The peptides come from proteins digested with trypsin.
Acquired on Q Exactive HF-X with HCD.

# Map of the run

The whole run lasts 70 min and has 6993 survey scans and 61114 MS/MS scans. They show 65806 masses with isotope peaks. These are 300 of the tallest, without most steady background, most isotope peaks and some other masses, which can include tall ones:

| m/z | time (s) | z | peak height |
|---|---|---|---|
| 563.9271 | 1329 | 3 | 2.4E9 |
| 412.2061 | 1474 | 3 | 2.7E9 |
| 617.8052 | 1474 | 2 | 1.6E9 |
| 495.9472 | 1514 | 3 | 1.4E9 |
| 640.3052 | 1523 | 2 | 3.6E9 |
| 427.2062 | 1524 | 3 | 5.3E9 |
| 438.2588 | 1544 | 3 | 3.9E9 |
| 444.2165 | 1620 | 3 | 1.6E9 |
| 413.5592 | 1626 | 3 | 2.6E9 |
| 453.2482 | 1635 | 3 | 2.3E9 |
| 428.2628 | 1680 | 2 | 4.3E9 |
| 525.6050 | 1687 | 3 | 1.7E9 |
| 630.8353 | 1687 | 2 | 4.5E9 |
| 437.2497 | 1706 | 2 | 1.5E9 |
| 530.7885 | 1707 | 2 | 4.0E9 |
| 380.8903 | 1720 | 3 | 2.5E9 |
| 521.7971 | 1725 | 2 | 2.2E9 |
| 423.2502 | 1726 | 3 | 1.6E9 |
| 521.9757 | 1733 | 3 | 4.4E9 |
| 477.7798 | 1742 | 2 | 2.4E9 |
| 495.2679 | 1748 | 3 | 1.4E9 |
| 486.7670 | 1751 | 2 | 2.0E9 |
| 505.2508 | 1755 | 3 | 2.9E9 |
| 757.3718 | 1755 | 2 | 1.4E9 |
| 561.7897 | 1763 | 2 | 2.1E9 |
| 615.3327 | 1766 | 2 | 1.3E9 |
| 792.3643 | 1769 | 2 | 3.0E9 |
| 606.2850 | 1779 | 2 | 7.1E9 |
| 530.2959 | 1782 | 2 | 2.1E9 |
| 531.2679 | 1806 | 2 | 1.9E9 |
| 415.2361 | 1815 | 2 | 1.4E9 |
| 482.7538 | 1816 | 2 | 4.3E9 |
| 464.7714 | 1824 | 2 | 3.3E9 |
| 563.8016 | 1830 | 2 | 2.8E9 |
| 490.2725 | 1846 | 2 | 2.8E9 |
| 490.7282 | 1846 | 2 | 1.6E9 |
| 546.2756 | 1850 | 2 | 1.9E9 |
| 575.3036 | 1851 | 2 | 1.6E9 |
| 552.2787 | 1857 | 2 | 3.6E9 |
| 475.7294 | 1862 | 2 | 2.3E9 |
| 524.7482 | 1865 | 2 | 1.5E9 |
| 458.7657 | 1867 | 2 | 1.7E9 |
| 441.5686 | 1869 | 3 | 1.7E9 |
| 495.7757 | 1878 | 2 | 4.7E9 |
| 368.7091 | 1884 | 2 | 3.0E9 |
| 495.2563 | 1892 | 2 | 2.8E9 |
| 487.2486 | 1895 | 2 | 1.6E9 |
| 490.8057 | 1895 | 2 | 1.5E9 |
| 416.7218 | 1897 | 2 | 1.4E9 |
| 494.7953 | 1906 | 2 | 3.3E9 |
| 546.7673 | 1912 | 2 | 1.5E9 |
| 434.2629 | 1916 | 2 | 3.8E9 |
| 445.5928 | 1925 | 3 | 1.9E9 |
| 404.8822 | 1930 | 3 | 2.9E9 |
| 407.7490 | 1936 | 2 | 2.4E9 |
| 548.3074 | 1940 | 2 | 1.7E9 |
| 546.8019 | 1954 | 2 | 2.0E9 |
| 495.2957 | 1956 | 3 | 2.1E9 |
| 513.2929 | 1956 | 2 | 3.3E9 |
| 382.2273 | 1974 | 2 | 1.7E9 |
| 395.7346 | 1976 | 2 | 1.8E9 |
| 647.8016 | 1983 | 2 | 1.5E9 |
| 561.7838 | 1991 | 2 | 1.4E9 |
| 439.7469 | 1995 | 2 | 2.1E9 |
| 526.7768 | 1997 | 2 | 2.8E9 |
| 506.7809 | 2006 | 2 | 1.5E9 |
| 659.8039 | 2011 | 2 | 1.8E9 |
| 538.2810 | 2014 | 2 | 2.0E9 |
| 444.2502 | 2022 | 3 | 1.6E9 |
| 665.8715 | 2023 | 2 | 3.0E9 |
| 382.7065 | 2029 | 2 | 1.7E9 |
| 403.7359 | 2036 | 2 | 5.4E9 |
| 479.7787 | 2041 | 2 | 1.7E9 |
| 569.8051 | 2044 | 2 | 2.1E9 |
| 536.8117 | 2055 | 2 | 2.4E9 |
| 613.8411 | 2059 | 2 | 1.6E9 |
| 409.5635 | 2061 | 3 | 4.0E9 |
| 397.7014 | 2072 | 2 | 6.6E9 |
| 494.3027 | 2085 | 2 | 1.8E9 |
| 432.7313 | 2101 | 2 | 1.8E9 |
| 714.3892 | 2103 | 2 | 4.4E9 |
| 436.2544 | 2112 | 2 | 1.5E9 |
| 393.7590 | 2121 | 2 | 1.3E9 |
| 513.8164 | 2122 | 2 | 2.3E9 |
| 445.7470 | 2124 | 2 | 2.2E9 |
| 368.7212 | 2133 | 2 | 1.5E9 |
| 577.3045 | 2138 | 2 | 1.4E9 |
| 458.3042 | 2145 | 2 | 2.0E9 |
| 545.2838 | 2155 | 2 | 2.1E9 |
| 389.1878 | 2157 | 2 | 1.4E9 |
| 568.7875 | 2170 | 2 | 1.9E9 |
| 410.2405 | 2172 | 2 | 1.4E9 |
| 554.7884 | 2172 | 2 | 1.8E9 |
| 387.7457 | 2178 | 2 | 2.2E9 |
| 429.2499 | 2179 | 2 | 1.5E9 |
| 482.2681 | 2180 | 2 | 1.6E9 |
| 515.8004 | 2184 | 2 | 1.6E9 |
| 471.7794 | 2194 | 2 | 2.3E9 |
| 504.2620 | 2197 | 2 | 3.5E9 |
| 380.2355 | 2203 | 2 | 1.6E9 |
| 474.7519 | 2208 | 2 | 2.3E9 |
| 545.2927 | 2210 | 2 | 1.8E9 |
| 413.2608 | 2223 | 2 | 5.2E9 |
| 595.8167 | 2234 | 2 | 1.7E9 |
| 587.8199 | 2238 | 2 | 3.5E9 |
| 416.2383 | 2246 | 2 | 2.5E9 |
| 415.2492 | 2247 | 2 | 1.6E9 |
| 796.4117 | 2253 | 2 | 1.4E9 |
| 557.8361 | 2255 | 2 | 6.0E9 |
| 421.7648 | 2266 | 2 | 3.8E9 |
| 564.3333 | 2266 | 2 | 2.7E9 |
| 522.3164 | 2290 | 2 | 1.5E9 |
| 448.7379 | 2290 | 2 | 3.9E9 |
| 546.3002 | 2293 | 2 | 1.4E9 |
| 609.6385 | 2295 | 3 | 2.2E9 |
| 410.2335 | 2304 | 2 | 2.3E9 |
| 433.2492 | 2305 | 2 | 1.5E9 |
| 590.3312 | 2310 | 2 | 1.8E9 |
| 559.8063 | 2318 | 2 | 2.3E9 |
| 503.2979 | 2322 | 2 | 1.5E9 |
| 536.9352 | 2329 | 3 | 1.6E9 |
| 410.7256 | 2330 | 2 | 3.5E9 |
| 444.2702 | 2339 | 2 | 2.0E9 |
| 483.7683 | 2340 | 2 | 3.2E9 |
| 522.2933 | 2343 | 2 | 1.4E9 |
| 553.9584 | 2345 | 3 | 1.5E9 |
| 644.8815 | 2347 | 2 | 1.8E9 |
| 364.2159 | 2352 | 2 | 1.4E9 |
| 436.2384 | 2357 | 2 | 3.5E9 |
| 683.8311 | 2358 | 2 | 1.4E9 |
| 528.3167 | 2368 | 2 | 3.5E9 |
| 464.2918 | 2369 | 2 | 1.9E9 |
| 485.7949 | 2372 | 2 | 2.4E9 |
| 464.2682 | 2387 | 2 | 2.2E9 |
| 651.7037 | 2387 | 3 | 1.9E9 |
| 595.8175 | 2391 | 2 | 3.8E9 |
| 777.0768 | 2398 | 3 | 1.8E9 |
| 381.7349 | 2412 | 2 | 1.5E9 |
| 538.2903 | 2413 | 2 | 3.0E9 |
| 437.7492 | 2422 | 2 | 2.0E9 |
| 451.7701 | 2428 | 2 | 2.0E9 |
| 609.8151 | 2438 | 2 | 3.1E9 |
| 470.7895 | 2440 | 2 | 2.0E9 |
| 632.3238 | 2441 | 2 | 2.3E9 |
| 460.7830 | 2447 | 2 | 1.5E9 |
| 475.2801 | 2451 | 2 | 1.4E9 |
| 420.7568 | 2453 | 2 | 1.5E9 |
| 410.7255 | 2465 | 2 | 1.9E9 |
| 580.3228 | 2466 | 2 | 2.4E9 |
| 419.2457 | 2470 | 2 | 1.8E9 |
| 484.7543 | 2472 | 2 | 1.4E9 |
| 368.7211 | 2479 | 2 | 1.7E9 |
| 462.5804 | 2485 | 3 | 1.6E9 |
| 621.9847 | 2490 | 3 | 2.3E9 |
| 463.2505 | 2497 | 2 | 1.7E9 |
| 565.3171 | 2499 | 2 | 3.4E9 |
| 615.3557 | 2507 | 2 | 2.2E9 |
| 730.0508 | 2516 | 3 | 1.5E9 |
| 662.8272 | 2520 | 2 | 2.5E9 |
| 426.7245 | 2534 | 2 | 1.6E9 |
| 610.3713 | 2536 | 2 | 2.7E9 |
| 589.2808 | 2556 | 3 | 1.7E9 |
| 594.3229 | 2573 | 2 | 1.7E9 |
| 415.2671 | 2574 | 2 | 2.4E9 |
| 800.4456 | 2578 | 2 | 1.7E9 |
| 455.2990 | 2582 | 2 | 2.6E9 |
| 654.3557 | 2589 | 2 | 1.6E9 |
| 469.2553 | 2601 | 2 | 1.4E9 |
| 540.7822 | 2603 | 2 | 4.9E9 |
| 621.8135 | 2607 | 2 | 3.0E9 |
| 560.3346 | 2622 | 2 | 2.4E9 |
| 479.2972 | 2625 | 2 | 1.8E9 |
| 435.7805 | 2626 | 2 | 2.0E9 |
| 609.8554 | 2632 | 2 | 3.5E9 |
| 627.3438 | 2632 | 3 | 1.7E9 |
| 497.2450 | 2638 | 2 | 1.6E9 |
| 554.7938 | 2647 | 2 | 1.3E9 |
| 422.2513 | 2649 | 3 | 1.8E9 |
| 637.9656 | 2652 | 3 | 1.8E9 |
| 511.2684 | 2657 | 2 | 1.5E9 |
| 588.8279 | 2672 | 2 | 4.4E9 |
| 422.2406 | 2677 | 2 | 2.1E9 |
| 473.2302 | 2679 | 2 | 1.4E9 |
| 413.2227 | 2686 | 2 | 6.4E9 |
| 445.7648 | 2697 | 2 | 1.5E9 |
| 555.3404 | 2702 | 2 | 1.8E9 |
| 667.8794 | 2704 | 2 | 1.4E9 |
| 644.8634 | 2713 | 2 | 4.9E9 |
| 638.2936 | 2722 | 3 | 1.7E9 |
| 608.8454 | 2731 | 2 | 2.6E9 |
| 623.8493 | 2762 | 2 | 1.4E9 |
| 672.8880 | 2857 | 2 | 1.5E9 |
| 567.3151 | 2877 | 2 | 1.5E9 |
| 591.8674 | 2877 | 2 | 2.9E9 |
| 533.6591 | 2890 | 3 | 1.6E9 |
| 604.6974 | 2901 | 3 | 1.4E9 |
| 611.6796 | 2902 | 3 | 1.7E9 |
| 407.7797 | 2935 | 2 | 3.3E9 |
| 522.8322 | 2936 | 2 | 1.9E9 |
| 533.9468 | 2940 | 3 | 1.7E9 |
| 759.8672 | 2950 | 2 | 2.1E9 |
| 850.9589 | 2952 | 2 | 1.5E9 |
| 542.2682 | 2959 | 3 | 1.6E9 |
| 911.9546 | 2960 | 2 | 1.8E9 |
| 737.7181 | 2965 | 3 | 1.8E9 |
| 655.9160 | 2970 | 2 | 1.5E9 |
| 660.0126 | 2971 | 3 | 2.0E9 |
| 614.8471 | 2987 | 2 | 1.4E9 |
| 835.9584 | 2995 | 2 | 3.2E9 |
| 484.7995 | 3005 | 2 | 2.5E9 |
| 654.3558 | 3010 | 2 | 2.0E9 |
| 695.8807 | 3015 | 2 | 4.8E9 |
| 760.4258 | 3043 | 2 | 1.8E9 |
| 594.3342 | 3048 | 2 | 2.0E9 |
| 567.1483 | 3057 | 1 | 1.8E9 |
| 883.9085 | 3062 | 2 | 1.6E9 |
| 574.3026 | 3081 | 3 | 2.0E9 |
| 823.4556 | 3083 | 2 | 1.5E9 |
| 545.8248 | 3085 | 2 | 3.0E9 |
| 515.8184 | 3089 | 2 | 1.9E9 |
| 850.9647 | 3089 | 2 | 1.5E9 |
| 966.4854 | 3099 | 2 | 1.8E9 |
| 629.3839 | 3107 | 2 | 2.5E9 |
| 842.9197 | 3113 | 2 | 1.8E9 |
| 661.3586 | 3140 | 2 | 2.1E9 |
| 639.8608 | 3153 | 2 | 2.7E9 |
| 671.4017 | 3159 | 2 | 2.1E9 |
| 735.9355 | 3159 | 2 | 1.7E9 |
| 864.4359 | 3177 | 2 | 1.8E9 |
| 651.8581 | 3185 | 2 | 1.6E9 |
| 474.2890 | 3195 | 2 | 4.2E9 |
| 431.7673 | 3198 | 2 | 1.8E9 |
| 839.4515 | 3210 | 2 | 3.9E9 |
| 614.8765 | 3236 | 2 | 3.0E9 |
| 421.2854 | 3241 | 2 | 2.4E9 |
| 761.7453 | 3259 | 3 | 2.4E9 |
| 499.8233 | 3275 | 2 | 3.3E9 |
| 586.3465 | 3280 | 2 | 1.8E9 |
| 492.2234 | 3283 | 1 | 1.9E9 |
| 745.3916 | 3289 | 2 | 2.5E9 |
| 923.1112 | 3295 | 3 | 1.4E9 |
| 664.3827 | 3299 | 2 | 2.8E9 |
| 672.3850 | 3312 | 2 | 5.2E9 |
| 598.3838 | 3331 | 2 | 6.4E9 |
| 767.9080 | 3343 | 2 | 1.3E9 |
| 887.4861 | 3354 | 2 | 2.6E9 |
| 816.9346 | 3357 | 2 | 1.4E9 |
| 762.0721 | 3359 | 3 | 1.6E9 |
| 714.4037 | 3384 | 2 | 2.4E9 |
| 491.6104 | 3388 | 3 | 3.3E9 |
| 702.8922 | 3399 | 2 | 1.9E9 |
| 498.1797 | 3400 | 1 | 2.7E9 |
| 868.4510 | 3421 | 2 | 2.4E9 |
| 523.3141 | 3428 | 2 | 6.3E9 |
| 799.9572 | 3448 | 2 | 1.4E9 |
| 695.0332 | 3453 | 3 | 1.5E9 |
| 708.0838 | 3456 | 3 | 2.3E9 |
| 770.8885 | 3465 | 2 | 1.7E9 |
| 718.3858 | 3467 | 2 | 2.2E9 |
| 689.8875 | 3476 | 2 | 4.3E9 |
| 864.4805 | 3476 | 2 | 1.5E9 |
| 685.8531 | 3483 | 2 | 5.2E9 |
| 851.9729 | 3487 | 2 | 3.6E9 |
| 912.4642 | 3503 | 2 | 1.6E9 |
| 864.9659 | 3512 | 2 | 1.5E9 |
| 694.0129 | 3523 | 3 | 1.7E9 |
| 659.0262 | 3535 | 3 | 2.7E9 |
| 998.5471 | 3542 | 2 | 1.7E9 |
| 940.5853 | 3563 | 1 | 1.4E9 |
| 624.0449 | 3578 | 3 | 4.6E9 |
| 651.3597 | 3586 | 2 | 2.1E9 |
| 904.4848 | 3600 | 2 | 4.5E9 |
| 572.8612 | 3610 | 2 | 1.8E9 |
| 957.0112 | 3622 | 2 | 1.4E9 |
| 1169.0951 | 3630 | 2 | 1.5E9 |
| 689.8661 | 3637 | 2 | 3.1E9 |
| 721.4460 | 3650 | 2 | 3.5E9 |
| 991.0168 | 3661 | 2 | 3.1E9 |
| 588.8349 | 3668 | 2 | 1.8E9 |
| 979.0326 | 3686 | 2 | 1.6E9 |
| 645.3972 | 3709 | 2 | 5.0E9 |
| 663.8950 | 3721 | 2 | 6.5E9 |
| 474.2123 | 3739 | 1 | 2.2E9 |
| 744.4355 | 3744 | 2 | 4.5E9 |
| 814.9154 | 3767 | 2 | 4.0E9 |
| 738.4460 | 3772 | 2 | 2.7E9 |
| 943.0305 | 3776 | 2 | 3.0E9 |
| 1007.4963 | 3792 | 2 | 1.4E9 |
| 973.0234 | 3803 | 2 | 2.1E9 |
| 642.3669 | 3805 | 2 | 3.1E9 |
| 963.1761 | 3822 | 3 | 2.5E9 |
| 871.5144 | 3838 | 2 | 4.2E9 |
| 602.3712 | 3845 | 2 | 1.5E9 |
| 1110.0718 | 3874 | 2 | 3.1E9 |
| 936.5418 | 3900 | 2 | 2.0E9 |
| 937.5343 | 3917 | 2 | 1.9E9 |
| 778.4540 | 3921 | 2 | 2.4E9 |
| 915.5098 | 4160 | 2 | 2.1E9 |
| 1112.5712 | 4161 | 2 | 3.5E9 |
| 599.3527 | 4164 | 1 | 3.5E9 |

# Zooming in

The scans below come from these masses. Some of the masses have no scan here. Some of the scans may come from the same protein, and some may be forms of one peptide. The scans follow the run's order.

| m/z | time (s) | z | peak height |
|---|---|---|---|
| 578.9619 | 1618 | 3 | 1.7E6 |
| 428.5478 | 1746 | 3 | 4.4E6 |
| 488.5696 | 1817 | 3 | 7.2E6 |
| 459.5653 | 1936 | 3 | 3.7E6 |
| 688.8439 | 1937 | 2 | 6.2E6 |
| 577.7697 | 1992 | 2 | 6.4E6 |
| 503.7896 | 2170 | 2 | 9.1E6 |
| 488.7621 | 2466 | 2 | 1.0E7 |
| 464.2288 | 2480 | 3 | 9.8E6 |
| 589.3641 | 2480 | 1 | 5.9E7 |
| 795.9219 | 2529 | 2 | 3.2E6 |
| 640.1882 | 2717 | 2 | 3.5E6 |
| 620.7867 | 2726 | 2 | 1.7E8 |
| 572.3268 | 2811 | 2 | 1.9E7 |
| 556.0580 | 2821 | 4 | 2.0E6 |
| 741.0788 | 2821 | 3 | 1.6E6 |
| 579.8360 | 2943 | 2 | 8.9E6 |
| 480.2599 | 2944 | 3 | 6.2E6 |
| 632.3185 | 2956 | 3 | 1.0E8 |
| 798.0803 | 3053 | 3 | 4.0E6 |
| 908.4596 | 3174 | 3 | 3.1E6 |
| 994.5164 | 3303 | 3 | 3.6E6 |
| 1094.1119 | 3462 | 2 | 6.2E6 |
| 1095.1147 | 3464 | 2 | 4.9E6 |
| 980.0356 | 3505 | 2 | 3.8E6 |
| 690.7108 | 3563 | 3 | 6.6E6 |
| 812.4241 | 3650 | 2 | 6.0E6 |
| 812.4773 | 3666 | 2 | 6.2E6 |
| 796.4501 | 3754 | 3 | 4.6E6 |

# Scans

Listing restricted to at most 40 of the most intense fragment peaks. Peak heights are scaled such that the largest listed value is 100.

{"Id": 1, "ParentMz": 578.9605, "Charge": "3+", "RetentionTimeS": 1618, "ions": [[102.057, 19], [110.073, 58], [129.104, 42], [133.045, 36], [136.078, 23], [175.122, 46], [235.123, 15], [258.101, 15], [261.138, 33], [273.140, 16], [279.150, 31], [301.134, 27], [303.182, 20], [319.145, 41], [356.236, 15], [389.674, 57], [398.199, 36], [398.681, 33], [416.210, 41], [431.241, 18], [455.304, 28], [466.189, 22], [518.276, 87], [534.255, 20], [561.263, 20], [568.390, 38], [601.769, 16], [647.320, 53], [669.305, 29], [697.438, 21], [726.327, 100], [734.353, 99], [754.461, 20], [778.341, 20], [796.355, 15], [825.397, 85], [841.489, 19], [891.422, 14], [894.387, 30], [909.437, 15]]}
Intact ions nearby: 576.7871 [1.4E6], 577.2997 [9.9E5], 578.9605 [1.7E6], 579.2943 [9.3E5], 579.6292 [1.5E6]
Peaks accounted for:
* 102.057 = E immonium
* 133.045 = C(cam) immonium
* 175.122 = y1
* 303.182 = y2
* 356.236 = b3
* 431.241 = y3
* 455.304 = b4
* 518.276 = y4
* 568.390 = b5
* 647.320 = y5
* 697.438 = b6
* 734.353 = y6
* 754.461 = b7
* 841.489 = b8
* 894.387 = y7
Candidate: KQVVLEGSC(cam)SESQQR
Confidence: confident
Other possibilities: -
Protein: ATP-dependent DNA helicase RecQ (CKN69_10480, A0A7Z8CYA5)

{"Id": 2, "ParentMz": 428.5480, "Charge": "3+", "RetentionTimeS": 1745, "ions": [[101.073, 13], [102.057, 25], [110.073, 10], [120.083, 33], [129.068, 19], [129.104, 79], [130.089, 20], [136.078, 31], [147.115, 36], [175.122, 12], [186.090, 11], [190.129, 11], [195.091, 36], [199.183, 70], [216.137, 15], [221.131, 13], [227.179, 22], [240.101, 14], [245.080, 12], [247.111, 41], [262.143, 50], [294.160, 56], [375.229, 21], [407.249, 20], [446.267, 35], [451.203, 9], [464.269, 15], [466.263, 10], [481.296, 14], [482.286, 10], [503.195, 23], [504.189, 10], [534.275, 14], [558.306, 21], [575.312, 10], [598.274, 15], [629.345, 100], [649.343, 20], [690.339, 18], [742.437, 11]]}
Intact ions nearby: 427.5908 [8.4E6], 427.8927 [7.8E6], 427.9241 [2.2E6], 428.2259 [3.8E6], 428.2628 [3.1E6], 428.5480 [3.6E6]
Peaks accounted for:
* 101.073 = a1
* 130.089 = y1-NH3
* 136.078 = Y immonium
* 147.115 = y1
* 503.195 = b4-H2O
* 649.343 = y5
Candidate: QYDNINEMKK at M+1
Confidence: tentative
Other possibilities: -
Protein: Replication-associated recombination protein A (CKN69_11490, A0A7Z8CZF9), if the peptide is right

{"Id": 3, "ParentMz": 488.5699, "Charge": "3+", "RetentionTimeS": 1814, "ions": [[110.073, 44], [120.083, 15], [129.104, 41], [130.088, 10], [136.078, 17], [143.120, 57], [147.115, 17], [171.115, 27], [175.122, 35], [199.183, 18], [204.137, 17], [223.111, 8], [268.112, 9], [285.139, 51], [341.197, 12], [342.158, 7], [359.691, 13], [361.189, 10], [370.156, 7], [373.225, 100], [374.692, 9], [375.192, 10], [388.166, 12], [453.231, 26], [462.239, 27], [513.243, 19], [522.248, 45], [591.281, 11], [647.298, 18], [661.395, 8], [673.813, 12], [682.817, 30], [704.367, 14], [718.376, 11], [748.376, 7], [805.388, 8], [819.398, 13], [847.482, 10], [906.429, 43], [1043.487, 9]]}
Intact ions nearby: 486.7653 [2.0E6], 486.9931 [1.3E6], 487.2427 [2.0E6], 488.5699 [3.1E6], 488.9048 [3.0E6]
Peaks accounted for:
* 110.073 = H immonium
* 136.078 = Y immonium
* 143.120 = a2
* 171.115 = b2
* 175.122 = y1
* 223.111 = y4-NH3++
* 361.189 = y3
* 370.156 = internal SYH-H2O
* 388.166 = internal SYH
* 462.239 = y4
* 513.243 = y9-H2O++
* 522.248 = y9++
* 591.281 = y5
* 647.298 = y11++
* 673.813 = y12-H2O++
* 682.817 = y12++
* 704.367 = y6
* 819.398 = y7
* 906.429 = y8
* 1043.487 = y9
Candidate: VASYHSDLETADR
Confidence: confident
Other possibilities: -
Protein: ATP-dependent DNA helicase RecQ (CKN69_10480, A0A7Z8CYA5)

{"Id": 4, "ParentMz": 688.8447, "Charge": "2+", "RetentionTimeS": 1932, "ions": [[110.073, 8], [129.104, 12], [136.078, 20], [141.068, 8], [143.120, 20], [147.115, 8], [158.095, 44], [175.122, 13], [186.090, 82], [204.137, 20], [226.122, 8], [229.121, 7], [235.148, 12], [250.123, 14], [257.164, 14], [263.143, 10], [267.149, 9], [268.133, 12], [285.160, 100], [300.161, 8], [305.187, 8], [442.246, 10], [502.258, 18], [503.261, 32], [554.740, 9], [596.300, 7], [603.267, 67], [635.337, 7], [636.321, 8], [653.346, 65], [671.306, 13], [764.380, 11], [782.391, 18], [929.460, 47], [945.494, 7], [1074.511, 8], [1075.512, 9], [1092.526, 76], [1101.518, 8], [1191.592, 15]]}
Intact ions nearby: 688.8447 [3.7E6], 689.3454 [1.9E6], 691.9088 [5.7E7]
Peaks accounted for:
* 110.073 = H immonium
* 129.104 = y1-H2O
* 136.078 = Y immonium
* 147.115 = y1
* 158.095 = a2
* 186.090 = b2
* 204.137 = y2
* 235.148 = internal VY-CO
* 257.164 = a3
* 263.143 = internal VY
* 267.149 = b3-H2O
* 268.133 = b3-NH3
* 285.160 = b3
* 305.187 = y3
* 442.246 = y4
* 596.300 = y10++
* 635.337 = y6-H2O
* 636.321 = y6-NH3
* 653.346 = y6
* 764.380 = y7-H2O
* 782.391 = y7
* 929.460 = y8
* 1074.511 = y9-H2O
* 1075.512 = y9-H2O isotope
* 1092.526 = y9
* 1191.592 = y10
Candidate: NAVYFEPNHTGK
Confidence: confident
Other possibilities: -
Protein: Replication-associated recombination protein A (CKN69_11490, A0A7Z8CZF9)

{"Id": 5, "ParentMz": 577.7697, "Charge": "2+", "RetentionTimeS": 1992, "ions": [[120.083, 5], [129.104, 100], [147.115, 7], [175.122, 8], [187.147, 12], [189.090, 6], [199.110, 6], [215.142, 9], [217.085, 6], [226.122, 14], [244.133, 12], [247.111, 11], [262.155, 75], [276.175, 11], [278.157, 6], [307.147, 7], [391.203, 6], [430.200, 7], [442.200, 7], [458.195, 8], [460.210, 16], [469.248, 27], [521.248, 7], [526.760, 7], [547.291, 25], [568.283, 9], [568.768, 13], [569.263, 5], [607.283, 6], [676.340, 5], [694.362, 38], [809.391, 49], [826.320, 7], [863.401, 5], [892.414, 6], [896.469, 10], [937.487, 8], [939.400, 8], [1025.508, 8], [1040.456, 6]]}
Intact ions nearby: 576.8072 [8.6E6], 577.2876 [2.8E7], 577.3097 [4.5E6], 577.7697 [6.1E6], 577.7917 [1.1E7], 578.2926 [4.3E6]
Peaks accounted for:
* 147.115 = y1
* 278.157 = y2
* 521.248 = y4
* 863.401 = y7
Candidate: QYDNINEMK
Confidence: fairly confident
Other possibilities: -
Protein: Replication-associated recombination protein A (CKN69_11490, A0A7Z8CZF9)

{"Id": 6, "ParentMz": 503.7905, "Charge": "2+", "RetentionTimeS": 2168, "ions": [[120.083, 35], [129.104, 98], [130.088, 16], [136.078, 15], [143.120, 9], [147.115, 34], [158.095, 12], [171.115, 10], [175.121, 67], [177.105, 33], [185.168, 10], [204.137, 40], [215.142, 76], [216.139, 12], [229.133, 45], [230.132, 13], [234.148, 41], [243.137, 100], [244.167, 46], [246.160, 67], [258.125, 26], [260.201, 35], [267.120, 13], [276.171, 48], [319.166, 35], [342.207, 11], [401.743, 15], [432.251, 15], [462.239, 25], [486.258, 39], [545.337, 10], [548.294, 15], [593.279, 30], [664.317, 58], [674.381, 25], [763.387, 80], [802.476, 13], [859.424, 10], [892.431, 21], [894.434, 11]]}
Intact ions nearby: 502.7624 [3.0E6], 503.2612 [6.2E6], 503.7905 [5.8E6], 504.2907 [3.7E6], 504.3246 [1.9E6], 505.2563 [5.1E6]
Peaks accounted for:
* 120.083 = F immonium
* 129.104 = y1-H2O
* 130.088 = y1-NH3
* 147.115 = y1
* 177.105 = a2
* 204.137 = y2
* 319.166 = y3
* 342.207 = internal ILN(deam)
* 401.743 = y7++
* 432.251 = y4
* 462.239 = b4
* 545.337 = y5
* 674.381 = y6
* 802.476 = y7
Candidate: GFKEILN(deam)GK
Confidence: confident
Other possibilities: -
Protein: ATP synthase subunit beta (atpD, A0A2R7ZYJ6)

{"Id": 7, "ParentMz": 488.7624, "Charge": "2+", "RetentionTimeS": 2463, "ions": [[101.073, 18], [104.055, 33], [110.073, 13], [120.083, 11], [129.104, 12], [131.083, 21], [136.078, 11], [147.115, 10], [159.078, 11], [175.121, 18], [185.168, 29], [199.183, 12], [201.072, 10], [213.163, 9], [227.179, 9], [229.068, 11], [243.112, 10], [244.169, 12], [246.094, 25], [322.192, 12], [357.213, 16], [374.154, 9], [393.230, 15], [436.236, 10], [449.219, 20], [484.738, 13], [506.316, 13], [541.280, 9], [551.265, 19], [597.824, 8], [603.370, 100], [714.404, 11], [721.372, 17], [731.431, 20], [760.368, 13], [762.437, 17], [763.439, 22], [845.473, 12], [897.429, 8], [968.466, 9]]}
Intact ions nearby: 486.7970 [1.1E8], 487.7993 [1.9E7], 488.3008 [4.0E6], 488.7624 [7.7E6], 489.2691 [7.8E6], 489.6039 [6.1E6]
Peaks accounted for:
* 101.073 = Q immonium
* 104.055 = M immonium
* 120.083 = F immonium
* 175.121 = y1
* 229.068 = b2-NH3
* 243.112 = internal NQ
* 246.094 = b2
* 322.192 = y2
* 374.154 = b3
* 393.230 = y3
* 506.316 = y4
* 603.370 = y5
* 714.404 = y6-NH3
* 731.431 = y6
* 845.473 = y7
Candidate: MNQPLAFR
Confidence: confident
Other possibilities: -
Protein: Replication-associated recombination protein A (CKN69_11490, A0A7Z8CZF9)

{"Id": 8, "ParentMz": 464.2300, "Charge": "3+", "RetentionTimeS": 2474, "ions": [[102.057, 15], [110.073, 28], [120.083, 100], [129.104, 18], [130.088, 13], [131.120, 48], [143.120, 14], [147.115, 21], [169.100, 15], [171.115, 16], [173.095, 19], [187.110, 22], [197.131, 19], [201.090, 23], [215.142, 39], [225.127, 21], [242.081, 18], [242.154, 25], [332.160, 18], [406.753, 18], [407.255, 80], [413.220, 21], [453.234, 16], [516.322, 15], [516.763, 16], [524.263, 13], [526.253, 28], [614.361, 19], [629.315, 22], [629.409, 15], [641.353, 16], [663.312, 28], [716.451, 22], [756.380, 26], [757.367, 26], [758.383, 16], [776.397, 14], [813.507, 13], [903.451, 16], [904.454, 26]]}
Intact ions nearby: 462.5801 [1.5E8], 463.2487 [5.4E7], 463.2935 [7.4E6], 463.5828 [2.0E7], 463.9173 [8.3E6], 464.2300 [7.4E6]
Peaks accounted for:
* 110.073 = H immonium
* 242.081 = b3-H2O
* 332.160 = y5++
* 516.763 = y9++
* 526.253 = y4
* 663.312 = y5
* 776.397 = y6
Candidate: GSDVNAALHYMGR
Confidence: fairly confident
Other possibilities: -
Protein: Replication-associated recombination protein A (CKN69_11490, A0A7Z8CZF9)

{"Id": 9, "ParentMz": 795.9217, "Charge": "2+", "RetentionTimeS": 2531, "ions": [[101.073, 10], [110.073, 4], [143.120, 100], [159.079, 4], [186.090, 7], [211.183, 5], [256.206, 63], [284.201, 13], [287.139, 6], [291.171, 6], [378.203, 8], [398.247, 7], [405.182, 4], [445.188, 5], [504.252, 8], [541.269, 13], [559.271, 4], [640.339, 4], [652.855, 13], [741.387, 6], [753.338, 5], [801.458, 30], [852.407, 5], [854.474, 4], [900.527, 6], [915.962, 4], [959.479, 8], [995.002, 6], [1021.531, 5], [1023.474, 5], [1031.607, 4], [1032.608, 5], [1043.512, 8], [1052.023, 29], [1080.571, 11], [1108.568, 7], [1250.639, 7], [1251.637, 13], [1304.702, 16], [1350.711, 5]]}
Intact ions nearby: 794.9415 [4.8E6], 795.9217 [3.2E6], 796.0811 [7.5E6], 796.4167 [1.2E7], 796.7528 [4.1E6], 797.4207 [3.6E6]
Peaks accounted for:
* 101.073 = Q immonium
* 159.079 = b2
* 287.139 = b3
* 652.855 = y12++
* 801.458 = y7
* 900.527 = y8
* 1304.702 = y12
Candidate: TGQPGSYVPVSETIR
Confidence: leaning
Other possibilities: -
Protein: ATP synthase subunit beta (atpD, A0A2R7ZYJ6), if the peptide is right

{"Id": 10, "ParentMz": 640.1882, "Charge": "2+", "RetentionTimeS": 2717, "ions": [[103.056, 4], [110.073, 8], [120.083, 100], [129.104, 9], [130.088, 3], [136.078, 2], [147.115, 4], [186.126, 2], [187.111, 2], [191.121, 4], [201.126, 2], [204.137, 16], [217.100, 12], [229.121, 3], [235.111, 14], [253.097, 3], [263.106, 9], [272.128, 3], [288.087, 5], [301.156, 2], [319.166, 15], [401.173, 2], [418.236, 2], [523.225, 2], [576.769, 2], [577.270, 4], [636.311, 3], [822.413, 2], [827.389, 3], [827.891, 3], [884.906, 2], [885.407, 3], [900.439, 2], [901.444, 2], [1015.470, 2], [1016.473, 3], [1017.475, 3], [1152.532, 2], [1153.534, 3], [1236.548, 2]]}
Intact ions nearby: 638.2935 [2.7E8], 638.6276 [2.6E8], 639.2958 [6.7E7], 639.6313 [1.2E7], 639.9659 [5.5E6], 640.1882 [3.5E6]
Peaks accounted for: none made
Candidate: no confident match

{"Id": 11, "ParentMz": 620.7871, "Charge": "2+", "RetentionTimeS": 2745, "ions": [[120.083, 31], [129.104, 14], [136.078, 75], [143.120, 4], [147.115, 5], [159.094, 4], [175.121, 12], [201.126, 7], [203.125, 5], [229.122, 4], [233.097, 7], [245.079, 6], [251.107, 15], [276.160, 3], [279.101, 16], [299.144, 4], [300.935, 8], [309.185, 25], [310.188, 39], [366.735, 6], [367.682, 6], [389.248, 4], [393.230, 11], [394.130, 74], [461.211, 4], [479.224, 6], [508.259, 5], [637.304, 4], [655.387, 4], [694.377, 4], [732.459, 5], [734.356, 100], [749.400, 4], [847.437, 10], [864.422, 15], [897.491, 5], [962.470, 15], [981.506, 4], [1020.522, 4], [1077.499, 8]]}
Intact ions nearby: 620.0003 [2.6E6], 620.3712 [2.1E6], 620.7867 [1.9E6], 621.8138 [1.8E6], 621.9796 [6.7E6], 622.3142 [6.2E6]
Peaks accounted for:
* 120.083 = F immonium
* 136.078 = Y immonium
* 175.121 = y1
* 201.126 = internal DL-CO
* 229.122 = internal DL
* 245.079 = internal ED
* 251.107 = a2
* 279.101 = b2
* 367.682 = y6++
* 393.230 = y3
* 394.130 = b3
* 508.259 = y4
* 637.304 = y5
* 734.356 = y6
* 847.437 = y7
* 962.470 = y8
* 1077.499 = y9
Candidate: YDDLPEDAFR
Confidence: confident
Other possibilities: -
Protein: ATP synthase subunit beta (atpD, A0A2R7ZYJ6)

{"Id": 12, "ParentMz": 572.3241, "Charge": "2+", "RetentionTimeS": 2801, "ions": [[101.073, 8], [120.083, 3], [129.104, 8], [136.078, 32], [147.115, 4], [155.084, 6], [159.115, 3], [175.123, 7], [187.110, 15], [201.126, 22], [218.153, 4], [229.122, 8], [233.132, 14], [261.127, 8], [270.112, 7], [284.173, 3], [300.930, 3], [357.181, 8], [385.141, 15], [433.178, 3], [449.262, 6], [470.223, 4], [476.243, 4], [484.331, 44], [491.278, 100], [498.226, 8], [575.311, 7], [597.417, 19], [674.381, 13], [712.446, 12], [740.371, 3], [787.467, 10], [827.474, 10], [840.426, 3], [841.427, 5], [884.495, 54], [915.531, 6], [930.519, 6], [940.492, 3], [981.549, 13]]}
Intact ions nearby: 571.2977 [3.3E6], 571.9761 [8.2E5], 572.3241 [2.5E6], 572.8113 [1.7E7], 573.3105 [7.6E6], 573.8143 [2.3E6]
Peaks accounted for:
* 101.073 = Q immonium
* 129.104 = y1-H2O
* 147.115 = y1
* 201.126 = a2
* 218.153 = y2
* 229.122 = b2
* 357.181 = b3
* 449.262 = y8-H2O++
* 476.243 = y4
* 575.311 = y5
* 674.381 = y6
* 787.467 = y7
* 915.531 = y8
Candidate: DLQIVVEEAK
Confidence: confident
Other possibilities: -
Protein: Replication-associated recombination protein A (CKN69_11490, A0A7Z8CZF9)

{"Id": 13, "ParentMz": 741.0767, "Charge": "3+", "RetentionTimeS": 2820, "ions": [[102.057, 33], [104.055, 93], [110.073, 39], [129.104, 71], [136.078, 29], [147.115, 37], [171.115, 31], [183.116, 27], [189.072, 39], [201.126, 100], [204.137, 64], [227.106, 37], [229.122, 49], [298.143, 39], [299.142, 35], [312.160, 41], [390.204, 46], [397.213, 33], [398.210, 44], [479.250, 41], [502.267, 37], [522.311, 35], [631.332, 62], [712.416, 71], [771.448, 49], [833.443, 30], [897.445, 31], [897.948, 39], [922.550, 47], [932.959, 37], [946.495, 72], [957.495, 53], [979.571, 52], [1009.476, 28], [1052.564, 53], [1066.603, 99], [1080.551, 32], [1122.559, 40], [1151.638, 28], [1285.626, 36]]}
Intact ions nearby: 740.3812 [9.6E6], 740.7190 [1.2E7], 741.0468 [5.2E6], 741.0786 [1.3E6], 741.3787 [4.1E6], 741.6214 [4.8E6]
Peaks accounted for:
* 102.057 = E immonium
* 104.055 = M immonium
* 110.073 = H immonium
* 129.104 = y1-H2O
* 147.115 = y1
* 204.137 = y2
* 390.204 = y4
* 479.250 = b8++
* 957.495 = b8
* 1052.564 = y10
* 1151.638 = y11
Candidate: MRPTTIEQIVGQQHLVGEGK
Confidence: fairly confident
Other possibilities: -
Protein: Replication-associated recombination protein A (CKN69_11490, A0A7Z8CZF9)
Likely co-fragmented peptide: TGASVSGPIPLPTER, charge 2, m/z 741.41; its peaks: y4 502.267, y8 922.550, y9 979.571, y10 1066.603

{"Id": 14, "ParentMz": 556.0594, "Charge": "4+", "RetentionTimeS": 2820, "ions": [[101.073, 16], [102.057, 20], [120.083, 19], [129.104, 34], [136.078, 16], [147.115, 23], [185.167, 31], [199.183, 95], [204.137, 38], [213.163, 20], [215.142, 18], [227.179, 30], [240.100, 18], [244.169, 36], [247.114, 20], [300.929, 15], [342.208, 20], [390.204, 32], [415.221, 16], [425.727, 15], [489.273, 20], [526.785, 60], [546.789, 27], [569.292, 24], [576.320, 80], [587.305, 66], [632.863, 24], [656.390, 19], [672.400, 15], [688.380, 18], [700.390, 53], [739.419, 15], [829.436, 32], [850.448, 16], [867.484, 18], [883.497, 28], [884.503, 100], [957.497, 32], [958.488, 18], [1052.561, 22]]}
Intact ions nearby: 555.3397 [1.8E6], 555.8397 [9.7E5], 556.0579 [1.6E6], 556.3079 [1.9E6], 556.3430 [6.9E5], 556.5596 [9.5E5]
The same neutral mass as scan 13, in a different charge state and at about the same time. Recurring here: that scan's b8, y1, y2, y4 and y10.
Peaks accounted for:
* 101.073 = Q immonium
* 102.057 = E immonium
* 129.104 = y1-H2O
* 147.115 = y1
* 185.167 = internal IV-CO
* 204.137 = y2
* 213.163 = internal IV
* 215.142 = internal TI
* 390.204 = y4
* 415.221 = b7++
* 425.727 = y8-NH3++
* 489.273 = y5
* 526.785 = y10++
* 569.292 = b5-H2O
* 576.320 = y11++
* 587.305 = b5
* 632.863 = y12++
* 672.400 = a6
* 688.380 = y13-NH3++
* 700.390 = b6
* 739.419 = y7
* 829.436 = b7
* 850.448 = y8-NH3
* 867.484 = y8
* 957.497 = b8
* 1052.561 = y10
Candidate: MRPTTIEQIVGQQHLVGEGK
Confidence: confident
Other possibilities: -
Protein: Replication-associated recombination protein A (CKN69_11490, A0A7Z8CZF9)

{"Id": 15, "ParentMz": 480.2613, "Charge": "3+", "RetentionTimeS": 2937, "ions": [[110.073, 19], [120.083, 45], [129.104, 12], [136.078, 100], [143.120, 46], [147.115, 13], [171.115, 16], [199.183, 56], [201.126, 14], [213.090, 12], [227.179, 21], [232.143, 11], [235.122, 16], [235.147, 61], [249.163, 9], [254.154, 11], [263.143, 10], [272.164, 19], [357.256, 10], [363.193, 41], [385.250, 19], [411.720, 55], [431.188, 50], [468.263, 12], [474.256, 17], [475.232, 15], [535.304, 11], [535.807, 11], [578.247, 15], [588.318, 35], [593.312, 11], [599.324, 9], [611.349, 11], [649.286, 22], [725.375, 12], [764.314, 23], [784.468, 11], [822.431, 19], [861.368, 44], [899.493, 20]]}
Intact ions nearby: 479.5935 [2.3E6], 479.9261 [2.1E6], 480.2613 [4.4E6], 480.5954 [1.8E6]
Peaks accounted for:
* 110.073 = H immonium
* 120.083 = F immonium
* 232.143 = y2
* 363.193 = y6++
* 411.720 = y7++
* 468.263 = y8++
* 474.256 = parent-H2O+++
* 475.232 = y4
* 588.318 = y5
* 599.324 = b5-H2O
* 725.375 = y6
* 822.431 = y7
Candidate: QDFLLPHLENGR
Confidence: confident
Other possibilities: -
Protein: Replication-associated recombination protein A (CKN69_11490, A0A7Z8CZF9)

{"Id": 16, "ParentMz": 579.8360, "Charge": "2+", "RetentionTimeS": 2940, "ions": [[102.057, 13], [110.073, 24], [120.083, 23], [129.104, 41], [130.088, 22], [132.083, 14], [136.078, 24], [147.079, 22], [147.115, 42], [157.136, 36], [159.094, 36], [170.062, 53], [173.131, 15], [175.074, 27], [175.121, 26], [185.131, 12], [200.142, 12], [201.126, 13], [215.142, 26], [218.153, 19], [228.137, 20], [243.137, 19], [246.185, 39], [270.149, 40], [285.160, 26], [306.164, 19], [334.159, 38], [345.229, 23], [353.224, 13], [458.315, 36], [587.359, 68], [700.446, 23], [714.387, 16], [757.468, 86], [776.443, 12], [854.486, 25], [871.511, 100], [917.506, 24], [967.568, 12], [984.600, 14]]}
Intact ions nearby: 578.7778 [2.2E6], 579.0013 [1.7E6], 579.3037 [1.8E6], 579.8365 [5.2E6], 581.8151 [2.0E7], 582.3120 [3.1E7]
Peaks accounted for:
* 102.057 = E immonium
* 147.079 = a2
* 157.136 = internal LA-CO
* 173.131 = internal SL-CO
* 175.074 = b2
* 175.121 = y1
* 185.131 = internal LA
* 200.142 = internal LN-CO
* 201.126 = internal SL
* 215.142 = internal LE-CO
* 228.137 = internal LN
* 243.137 = internal LE
* 270.149 = b3-H2O
* 285.160 = internal LNG
* 345.229 = y3
* 458.315 = y4
* 587.359 = y5
* 700.446 = y6
* 757.468 = y7
* 854.486 = y8-NH3
* 871.511 = y8
* 967.568 = y9-NH3
* 984.600 = y9
Candidate: SSLNGLELAVR
Confidence: confident
Other possibilities: -
Protein: Replication-associated recombination protein A (CKN69_11490, A0A7Z8CZF9)

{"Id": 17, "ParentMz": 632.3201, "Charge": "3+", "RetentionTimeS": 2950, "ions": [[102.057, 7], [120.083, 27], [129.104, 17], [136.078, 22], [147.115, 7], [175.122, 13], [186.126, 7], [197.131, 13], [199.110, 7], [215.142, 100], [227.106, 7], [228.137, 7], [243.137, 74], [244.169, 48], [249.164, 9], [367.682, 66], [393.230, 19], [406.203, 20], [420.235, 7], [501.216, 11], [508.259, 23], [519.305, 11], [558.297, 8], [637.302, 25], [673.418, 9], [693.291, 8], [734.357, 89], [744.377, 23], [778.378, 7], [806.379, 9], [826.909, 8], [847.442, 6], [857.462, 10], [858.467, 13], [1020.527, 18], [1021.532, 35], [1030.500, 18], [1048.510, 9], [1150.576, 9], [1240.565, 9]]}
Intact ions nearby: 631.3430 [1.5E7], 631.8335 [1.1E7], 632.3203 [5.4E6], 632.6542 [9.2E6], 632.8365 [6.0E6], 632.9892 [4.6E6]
Against scan 11, this peptide measures about 654.38 Da heavier. Recurring here: scan 11's y1, y3, y4, y5, y6, y6++ and y7. Moved by the same mass: that scan's b3 to 1048.510 (b9 here).
Peaks accounted for:
* 102.057 = a1
* 120.083 = F immonium
* 136.078 = Y immonium
* 175.122 = y1
* 186.126 = internal GK
* 199.110 = internal PE-CO
* 215.142 = a2
* 227.106 = internal PE
* 228.137 = internal LN
* 243.137 = b2
* 367.682 = y6++
* 393.230 = y3
* 508.259 = y4
* 637.302 = y5
* 734.357 = y6
* 778.378 = b14-H2O++
* 826.909 = y14++
* 847.442 = y7
* 1030.500 = b9-H2O
* 1048.510 = b9
* 1240.565 = y10
Candidate: EILNGKYDDLPEDAFR
Confidence: confident
Other possibilities: -
Protein: ATP synthase subunit beta (atpD, A0A2R7ZYJ6)

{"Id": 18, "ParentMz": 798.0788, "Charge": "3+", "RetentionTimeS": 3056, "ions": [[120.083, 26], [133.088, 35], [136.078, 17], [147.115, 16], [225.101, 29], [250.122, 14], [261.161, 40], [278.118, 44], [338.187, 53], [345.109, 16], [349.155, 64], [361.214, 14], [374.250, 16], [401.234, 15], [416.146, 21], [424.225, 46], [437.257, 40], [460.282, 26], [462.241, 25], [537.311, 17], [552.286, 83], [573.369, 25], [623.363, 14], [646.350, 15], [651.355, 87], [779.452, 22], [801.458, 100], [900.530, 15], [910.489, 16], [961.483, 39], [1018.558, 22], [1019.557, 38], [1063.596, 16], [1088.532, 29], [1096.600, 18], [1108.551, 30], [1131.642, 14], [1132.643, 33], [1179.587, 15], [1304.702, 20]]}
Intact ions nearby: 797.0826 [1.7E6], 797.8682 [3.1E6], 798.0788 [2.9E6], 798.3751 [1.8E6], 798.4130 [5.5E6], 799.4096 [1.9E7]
Peaks accounted for:
* 120.083 = F immonium
* 136.078 = Y immonium
* 401.234 = y7++
* 801.458 = y7
* 900.530 = y8
* 1063.596 = y9
* 1088.532 = b10
* 1304.702 = y12
Candidate: FHVAEAFTGQPGSYVPVSETIR
Confidence: tentative
Other possibilities: -
Protein: ATP synthase subunit beta (atpD, A0A2R7ZYJ6), if the peptide is right

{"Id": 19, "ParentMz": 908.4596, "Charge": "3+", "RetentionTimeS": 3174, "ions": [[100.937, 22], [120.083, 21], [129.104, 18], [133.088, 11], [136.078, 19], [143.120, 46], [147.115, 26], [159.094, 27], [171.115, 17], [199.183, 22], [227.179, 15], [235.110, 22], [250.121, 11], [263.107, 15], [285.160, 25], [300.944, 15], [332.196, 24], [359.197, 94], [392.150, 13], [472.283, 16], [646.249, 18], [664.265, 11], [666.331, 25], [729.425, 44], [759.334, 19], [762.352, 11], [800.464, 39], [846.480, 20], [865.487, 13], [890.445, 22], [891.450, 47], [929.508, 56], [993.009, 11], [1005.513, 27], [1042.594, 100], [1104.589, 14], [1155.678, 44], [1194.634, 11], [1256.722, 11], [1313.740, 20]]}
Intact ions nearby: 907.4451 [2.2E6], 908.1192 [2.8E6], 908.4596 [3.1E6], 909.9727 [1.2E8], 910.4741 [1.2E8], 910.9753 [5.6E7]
Peaks accounted for:
* 120.083 = F immonium
* 129.104 = y1-H2O
* 136.078 = Y immonium
* 143.120 = a2
* 147.115 = y1
* 159.094 = W immonium
* 171.115 = b2
* 285.160 = b3
* 359.197 = y3
* 472.283 = y4
* 1005.513 = y8
* 1104.589 = y9
Candidate: GINYQYPHSFPGAWVNQQYLPDK at M+1
Confidence: fairly confident
Other possibilities: -
Protein: Replication-associated recombination protein A (CKN69_11490, A0A7Z8CZF9)

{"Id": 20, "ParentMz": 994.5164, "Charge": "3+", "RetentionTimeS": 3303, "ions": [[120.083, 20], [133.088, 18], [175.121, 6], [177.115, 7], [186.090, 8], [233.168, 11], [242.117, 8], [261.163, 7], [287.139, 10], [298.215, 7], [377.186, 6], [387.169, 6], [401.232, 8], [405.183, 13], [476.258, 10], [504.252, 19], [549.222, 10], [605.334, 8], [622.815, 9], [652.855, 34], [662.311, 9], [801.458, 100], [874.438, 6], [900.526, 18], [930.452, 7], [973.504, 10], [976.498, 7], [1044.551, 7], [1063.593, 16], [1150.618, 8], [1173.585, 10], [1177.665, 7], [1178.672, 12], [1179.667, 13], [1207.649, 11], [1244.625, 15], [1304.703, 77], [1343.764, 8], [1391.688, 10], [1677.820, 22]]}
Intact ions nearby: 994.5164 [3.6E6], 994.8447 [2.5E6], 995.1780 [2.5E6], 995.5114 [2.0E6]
Peaks accounted for:
* 120.083 = F immonium
* 175.121 = y1
* 186.090 = internal GQ
* 233.168 = a2
* 242.117 = internal PGS
* 261.163 = b2
* 287.139 = internal TGQ
* 377.186 = internal AFTG
* 401.232 = y7++
* 405.183 = internal PGSY
* 476.258 = b4
* 504.252 = internal PGSYV
* 605.334 = y5
* 622.815 = b11++
* 652.855 = y12++
* 801.458 = y7
* 874.438 = b7
* 900.526 = y8
* 973.504 = b8
* 1063.593 = y9
* 1150.618 = y10
* 1173.585 = b10
* 1207.649 = y11
* 1244.625 = b11
* 1304.703 = y12
* 1391.688 = b12
* 1677.820 = b15
Candidate: FLSQNFHVAEAFTGQPGSYVPVSETIR
Confidence: confident
Other possibilities: -
Protein: ATP synthase subunit beta (atpD, A0A2R7ZYJ6)

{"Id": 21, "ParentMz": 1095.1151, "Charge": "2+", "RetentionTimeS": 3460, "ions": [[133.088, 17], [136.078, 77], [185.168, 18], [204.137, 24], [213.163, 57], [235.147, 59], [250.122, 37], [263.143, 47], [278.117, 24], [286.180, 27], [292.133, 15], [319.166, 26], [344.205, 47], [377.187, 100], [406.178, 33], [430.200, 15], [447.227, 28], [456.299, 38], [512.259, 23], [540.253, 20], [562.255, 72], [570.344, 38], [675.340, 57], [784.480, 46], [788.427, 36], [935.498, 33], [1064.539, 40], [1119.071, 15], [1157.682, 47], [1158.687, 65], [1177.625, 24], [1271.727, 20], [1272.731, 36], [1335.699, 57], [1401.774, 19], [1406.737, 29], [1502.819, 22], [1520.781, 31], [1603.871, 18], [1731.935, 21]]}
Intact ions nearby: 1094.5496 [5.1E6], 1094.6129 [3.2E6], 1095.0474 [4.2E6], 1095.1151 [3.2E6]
Peaks accounted for:
* 136.078 = Y immonium
* 185.168 = a2
* 213.163 = b2
* 344.205 = b3
* 456.299 = y4
* 570.344 = y5
* 784.480 = y7
* 1157.682 = y10
* 1158.687 = y10 isotope
* 1502.819 = y13
Candidate: VIMIGATTEN(deam)PYITINPAIR at M+1
Confidence: fairly confident
Other possibilities: -
Protein: Replication-associated recombination protein A (CKN69_11490, A0A7Z8CZF9)

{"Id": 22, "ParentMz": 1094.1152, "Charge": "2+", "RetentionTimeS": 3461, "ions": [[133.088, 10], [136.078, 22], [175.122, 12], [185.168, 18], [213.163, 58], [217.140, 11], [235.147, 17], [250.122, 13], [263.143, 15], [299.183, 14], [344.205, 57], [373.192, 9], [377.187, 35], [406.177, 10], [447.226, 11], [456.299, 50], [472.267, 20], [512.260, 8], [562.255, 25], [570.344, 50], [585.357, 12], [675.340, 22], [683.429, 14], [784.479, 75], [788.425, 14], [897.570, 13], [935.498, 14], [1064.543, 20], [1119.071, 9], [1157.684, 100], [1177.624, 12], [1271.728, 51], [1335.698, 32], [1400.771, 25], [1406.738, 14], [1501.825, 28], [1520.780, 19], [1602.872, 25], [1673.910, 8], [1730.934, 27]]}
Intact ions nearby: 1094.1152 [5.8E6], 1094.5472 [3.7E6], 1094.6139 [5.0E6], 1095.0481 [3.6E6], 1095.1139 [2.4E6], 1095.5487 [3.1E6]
Peaks accounted for:
* 136.078 = Y immonium
* 175.122 = y1
* 185.168 = a2
* 213.163 = b2
* 344.205 = b3
* 456.299 = y4
* 570.344 = y5
* 585.357 = b6
* 683.429 = y6
* 784.479 = y7
* 897.570 = y8
* 1157.684 = y10
* 1271.728 = y11
* 1400.771 = y12
* 1501.825 = y13
* 1602.872 = y14
* 1673.910 = y15
* 1730.934 = y16
Candidate: VIMIGATTENPYITINPAIR
Confidence: confident
Other possibilities: -
Protein: Replication-associated recombination protein A (CKN69_11490, A0A7Z8CZF9)
Likely co-fragmented peptide: YVNYQNAGTIEFLLDQDGK, charge 2, m/z 1094.55; its peaks: b2 263.143, b3 377.187, y4 447.226, y5 562.255, y6 675.340, y7 788.425, y8 935.498, y9 1064.543, y10 1177.624, y12 1335.698, y13 1406.738, y14 1520.780

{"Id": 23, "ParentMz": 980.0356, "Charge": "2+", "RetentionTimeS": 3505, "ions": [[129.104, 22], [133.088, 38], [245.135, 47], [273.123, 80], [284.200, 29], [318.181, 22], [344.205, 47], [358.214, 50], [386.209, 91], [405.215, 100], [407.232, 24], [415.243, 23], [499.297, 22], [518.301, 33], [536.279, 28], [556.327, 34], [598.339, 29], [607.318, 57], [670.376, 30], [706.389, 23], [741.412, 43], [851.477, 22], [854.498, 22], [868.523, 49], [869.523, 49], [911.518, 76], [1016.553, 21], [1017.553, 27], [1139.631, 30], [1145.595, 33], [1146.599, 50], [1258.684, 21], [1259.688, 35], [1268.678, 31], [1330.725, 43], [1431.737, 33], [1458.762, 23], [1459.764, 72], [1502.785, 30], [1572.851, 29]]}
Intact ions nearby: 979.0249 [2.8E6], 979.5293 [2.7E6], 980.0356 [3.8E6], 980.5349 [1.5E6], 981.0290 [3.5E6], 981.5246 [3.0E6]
Peaks accounted for:
* 245.135 = b2
* 284.200 = internal VIA
* 344.205 = b3
* 415.243 = internal MVIA
* 556.327 = y6
* 670.376 = y7
* 741.412 = y8
* 854.498 = y9
* 911.518 = y10
* 1139.631 = y12
* 1268.678 = y13
* 1431.737 = y14
* 1502.785 = y15
Candidate: LMVIAYEDIGLANPAAAAR
Confidence: confident
Other possibilities: -
Protein: Replication-associated recombination protein A (CKN69_11490, A0A7Z8CZF9)
Likely co-fragmented peptide: ASNLIEALEEQQLISGNK, charge 2, m/z 979.03; its peaks: b3 273.123, y3 318.181, b4 386.209, y4 405.215, b5 499.297, y5 518.301, y9 1016.553, y10 1145.595, y11 1258.684, y13 1458.762

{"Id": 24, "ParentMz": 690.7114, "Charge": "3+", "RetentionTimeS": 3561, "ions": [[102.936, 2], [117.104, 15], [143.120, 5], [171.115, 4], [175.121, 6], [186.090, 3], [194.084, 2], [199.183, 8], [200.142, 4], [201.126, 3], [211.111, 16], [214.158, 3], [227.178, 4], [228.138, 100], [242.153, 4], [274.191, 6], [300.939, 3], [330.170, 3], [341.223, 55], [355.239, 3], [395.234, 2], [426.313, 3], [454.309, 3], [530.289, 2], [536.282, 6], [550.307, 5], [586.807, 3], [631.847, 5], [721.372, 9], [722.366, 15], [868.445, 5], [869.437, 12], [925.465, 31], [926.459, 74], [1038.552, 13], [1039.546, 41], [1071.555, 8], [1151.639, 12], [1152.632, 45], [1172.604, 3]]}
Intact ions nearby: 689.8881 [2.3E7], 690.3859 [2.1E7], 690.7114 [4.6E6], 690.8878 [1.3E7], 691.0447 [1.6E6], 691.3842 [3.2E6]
Peaks accounted for:
* 143.120 = a2
* 171.115 = b2
* 175.121 = y1
* 200.142 = a3
* 228.138 = b3
* 330.170 = internal TVE
* 530.289 = y4
* 536.282 = y9++
* 586.807 = y10++
* 1071.555 = y9
* 1172.604 = y10
Candidate: GLGQLTVEVTPEAMLHFAR at M+1
Confidence: leaning
Other possibilities: -
Protein: Replication-associated recombination protein A (CKN69_11490, A0A7Z8CZF9), if the peptide is right

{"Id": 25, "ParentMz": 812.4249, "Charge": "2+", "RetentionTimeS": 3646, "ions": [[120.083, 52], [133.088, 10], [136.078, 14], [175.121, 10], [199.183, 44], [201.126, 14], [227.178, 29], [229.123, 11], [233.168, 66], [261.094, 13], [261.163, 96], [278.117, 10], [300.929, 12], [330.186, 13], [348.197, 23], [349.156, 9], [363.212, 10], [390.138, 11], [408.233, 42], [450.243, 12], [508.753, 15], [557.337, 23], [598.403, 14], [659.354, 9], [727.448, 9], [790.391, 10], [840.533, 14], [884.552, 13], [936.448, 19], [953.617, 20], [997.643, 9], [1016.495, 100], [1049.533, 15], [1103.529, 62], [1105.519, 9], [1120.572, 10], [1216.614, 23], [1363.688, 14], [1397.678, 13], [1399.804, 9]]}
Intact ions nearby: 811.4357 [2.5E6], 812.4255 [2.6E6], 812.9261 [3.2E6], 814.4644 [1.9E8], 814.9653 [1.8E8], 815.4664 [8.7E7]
Peaks accounted for:
* 120.083 = F immonium
* 175.121 = y1
* 201.126 = internal LS
* 233.168 = a2
* 261.094 = internal EM
* 261.163 = b2
* 330.186 = internal FLS-H2O
* 348.197 = internal FLS
* 408.233 = b3
* 508.753 = y8++
* 659.354 = y5
* 790.391 = y6
* 1016.495 = y8
* 1103.529 = y9
* 1216.614 = y10
* 1363.688 = y11
Candidate: FLFLSPEMLQNER
Confidence: confident
Other possibilities: -
Protein: ATP-dependent DNA helicase RecQ (CKN69_10480, A0A7Z8CYA5)

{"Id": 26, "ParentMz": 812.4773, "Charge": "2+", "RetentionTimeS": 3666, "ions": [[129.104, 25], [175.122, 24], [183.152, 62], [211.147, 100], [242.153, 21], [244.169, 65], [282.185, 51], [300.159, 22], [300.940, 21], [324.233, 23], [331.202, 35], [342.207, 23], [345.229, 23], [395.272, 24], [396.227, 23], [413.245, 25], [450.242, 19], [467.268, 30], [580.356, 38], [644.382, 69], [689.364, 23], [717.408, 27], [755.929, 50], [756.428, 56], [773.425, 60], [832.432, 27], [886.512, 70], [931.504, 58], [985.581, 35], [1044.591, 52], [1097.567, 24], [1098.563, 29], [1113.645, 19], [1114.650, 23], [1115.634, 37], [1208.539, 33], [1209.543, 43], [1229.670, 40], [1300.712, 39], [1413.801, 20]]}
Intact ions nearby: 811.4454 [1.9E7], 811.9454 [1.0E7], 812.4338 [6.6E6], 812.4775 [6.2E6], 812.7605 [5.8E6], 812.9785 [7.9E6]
Peaks accounted for:
* 129.104 = y1-H2O
* 183.152 = a2
* 211.147 = b2
* 244.169 = y2
* 282.185 = internal PLA
* 324.233 = b3
* 331.202 = y3
* 395.272 = b4
* 396.227 = internal PLAN
* 467.268 = internal PLANA
* 580.356 = b6
* 717.408 = y6
* 755.929 = y14++
* 756.428 = y14++ isotope
* 832.432 = y7
* 931.504 = y8
* 1044.591 = y9
* 1115.634 = y10
* 1229.670 = y11
* 1300.712 = y12
* 1413.801 = y13
Candidate: IPLANAIVDLC(cam)LSPK
Confidence: fairly confident
Other possibilities: -
Protein: Replication-associated recombination protein A (CKN69_11490, A0A7Z8CZF9)
Likely co-fragmented peptide: KINMEYNDEAIQVLEGLEAVR, charge 3, m/z 812.09; its peaks: y1 175.122, y3 345.229, y6 644.382, y7 773.425, y8 886.512, y9 985.581, y10 1113.645, b10 1208.539

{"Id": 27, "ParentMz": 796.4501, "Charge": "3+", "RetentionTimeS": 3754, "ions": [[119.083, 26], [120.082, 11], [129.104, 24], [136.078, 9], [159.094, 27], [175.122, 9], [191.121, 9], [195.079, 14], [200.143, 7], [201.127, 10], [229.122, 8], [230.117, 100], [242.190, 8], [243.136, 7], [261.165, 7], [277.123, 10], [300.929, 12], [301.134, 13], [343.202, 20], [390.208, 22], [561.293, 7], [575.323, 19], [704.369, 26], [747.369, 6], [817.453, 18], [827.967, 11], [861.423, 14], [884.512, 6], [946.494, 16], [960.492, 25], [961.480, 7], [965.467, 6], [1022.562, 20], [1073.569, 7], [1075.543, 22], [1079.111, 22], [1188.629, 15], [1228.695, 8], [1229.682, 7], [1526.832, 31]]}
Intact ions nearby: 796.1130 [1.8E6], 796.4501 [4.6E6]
Peaks accounted for:
* 120.082 = F immonium
* 175.122 = y1
* 230.117 = b2
* 242.190 = internal LK
* 243.136 = internal EL
* 261.165 = internal IF
* 277.123 = internal FE
* 343.202 = b3
* 390.208 = internal IFE
* 575.323 = y5
* 704.369 = y6
* 817.453 = y7
* 827.967 = y14++
* 884.512 = y15++
* 946.494 = y8
* 1022.562 = y17++
* 1075.543 = y9
* 1079.111 = y18++
* 1188.629 = y10
* 1526.832 = y13
Candidate: TQIFELKPLQIEEIESALER at M+1
Confidence: confident
Other possibilities: -
Protein: Replication-associated recombination protein A (CKN69_11490, A0A7Z8CZF9)

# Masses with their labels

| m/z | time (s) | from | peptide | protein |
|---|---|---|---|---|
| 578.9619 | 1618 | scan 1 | KQVVLEGSC(cam)SESQQR | ATP-dependent DNA helicase RecQ (A0A7Z8CYA5) |
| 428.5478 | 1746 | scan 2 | QYDNINEMKK at M+1 (uncertain) | Replication-associated recombination protein A (A0A7Z8CZF9), if the peptide is right |
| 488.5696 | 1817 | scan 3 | VASYHSDLETADR | ATP-dependent DNA helicase RecQ (A0A7Z8CYA5) |
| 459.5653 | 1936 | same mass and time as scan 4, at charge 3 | NAVYFEPNHTGK | Replication-associated recombination protein A (A0A7Z8CZF9) |
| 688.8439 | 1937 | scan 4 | NAVYFEPNHTGK | Replication-associated recombination protein A (A0A7Z8CZF9) |
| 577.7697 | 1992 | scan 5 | QYDNINEMK | Replication-associated recombination protein A (A0A7Z8CZF9) |
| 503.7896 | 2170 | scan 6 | GFKEILN(deam)GK | atpD |
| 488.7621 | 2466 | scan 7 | MNQPLAFR | Replication-associated recombination protein A (A0A7Z8CZF9) |
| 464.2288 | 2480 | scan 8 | GSDVNAALHYMGR | Replication-associated recombination protein A (A0A7Z8CZF9) |
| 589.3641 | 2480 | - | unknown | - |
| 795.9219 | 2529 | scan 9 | TGQPGSYVPVSETIR (uncertain) | atpD, if the peptide is right |
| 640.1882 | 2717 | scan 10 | unknown | - |
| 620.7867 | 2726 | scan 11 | YDDLPEDAFR | atpD |
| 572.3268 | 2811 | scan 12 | DLQIVVEEAK | Replication-associated recombination protein A (A0A7Z8CZF9) |
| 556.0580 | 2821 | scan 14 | MRPTTIEQIVGQQHLVGEGK | Replication-associated recombination protein A (A0A7Z8CZF9) |
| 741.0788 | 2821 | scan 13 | MRPTTIEQIVGQQHLVGEGK | Replication-associated recombination protein A (A0A7Z8CZF9) |
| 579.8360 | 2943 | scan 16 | SSLNGLELAVR | Replication-associated recombination protein A (A0A7Z8CZF9) |
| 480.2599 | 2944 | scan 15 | QDFLLPHLENGR | Replication-associated recombination protein A (A0A7Z8CZF9) |
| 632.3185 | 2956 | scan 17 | EILNGKYDDLPEDAFR | atpD |
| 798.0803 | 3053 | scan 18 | FHVAEAFTGQPGSYVPVSETIR (uncertain) | atpD, if the peptide is right |
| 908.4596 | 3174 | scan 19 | GINYQYPHSFPGAWVNQQYLPDK at M+1 | Replication-associated recombination protein A (A0A7Z8CZF9) |
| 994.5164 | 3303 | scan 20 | FLSQNFHVAEAFTGQPGSYVPVSETIR | atpD |
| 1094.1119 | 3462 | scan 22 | VIMIGATTENPYITINPAIR | Replication-associated recombination protein A (A0A7Z8CZF9) |
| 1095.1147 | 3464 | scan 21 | VIMIGATTEN(deam)PYITINPAIR at M+1 | Replication-associated recombination protein A (A0A7Z8CZF9) |
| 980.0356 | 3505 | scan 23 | LMVIAYEDIGLANPAAAAR | Replication-associated recombination protein A (A0A7Z8CZF9) |
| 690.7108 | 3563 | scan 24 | GLGQLTVEVTPEAMLHFAR at M+1 (uncertain) | Replication-associated recombination protein A (A0A7Z8CZF9), if the peptide is right |
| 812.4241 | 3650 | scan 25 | FLFLSPEMLQNER | ATP-dependent DNA helicase RecQ (A0A7Z8CYA5) |
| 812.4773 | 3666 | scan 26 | IPLANAIVDLC(cam)LSPK | Replication-associated recombination protein A (A0A7Z8CZF9) |
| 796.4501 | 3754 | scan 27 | TQIFELKPLQIEEIESALER at M+1 | Replication-associated recombination protein A (A0A7Z8CZF9) |

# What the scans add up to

- Scans 1, 3 and 25: 3 peptides of ATP-dependent DNA helicase RecQ (CKN69_10480, A0A7Z8CYA5). These scans cover residues 111-123, 259-271 and 364-378 of its 486 residues.
- Scans 4, 5, 7, 8, 12, 13, 14, 15, 16, 19, 21, 22, 23, 26 and 27: 13 peptides of Replication-associated recombination protein A (CKN69_11490, A0A7Z8CZF9). These scans cover residues 1-28, 79-88, 108-139, 142-161, 195-205, 253-265, 279-297, 315-329, 370-392, 395-406 and 414-422 of its 425 residues. Scans 2 and 24 may belong here too.
- Scans 6, 11, 17 and 20: 4 peptides of ATP synthase subunit beta (atpD, A0A2R7ZYJ6). These scans cover residues 413-458 of its 475 residues. Scans 9 and 18 may belong here too.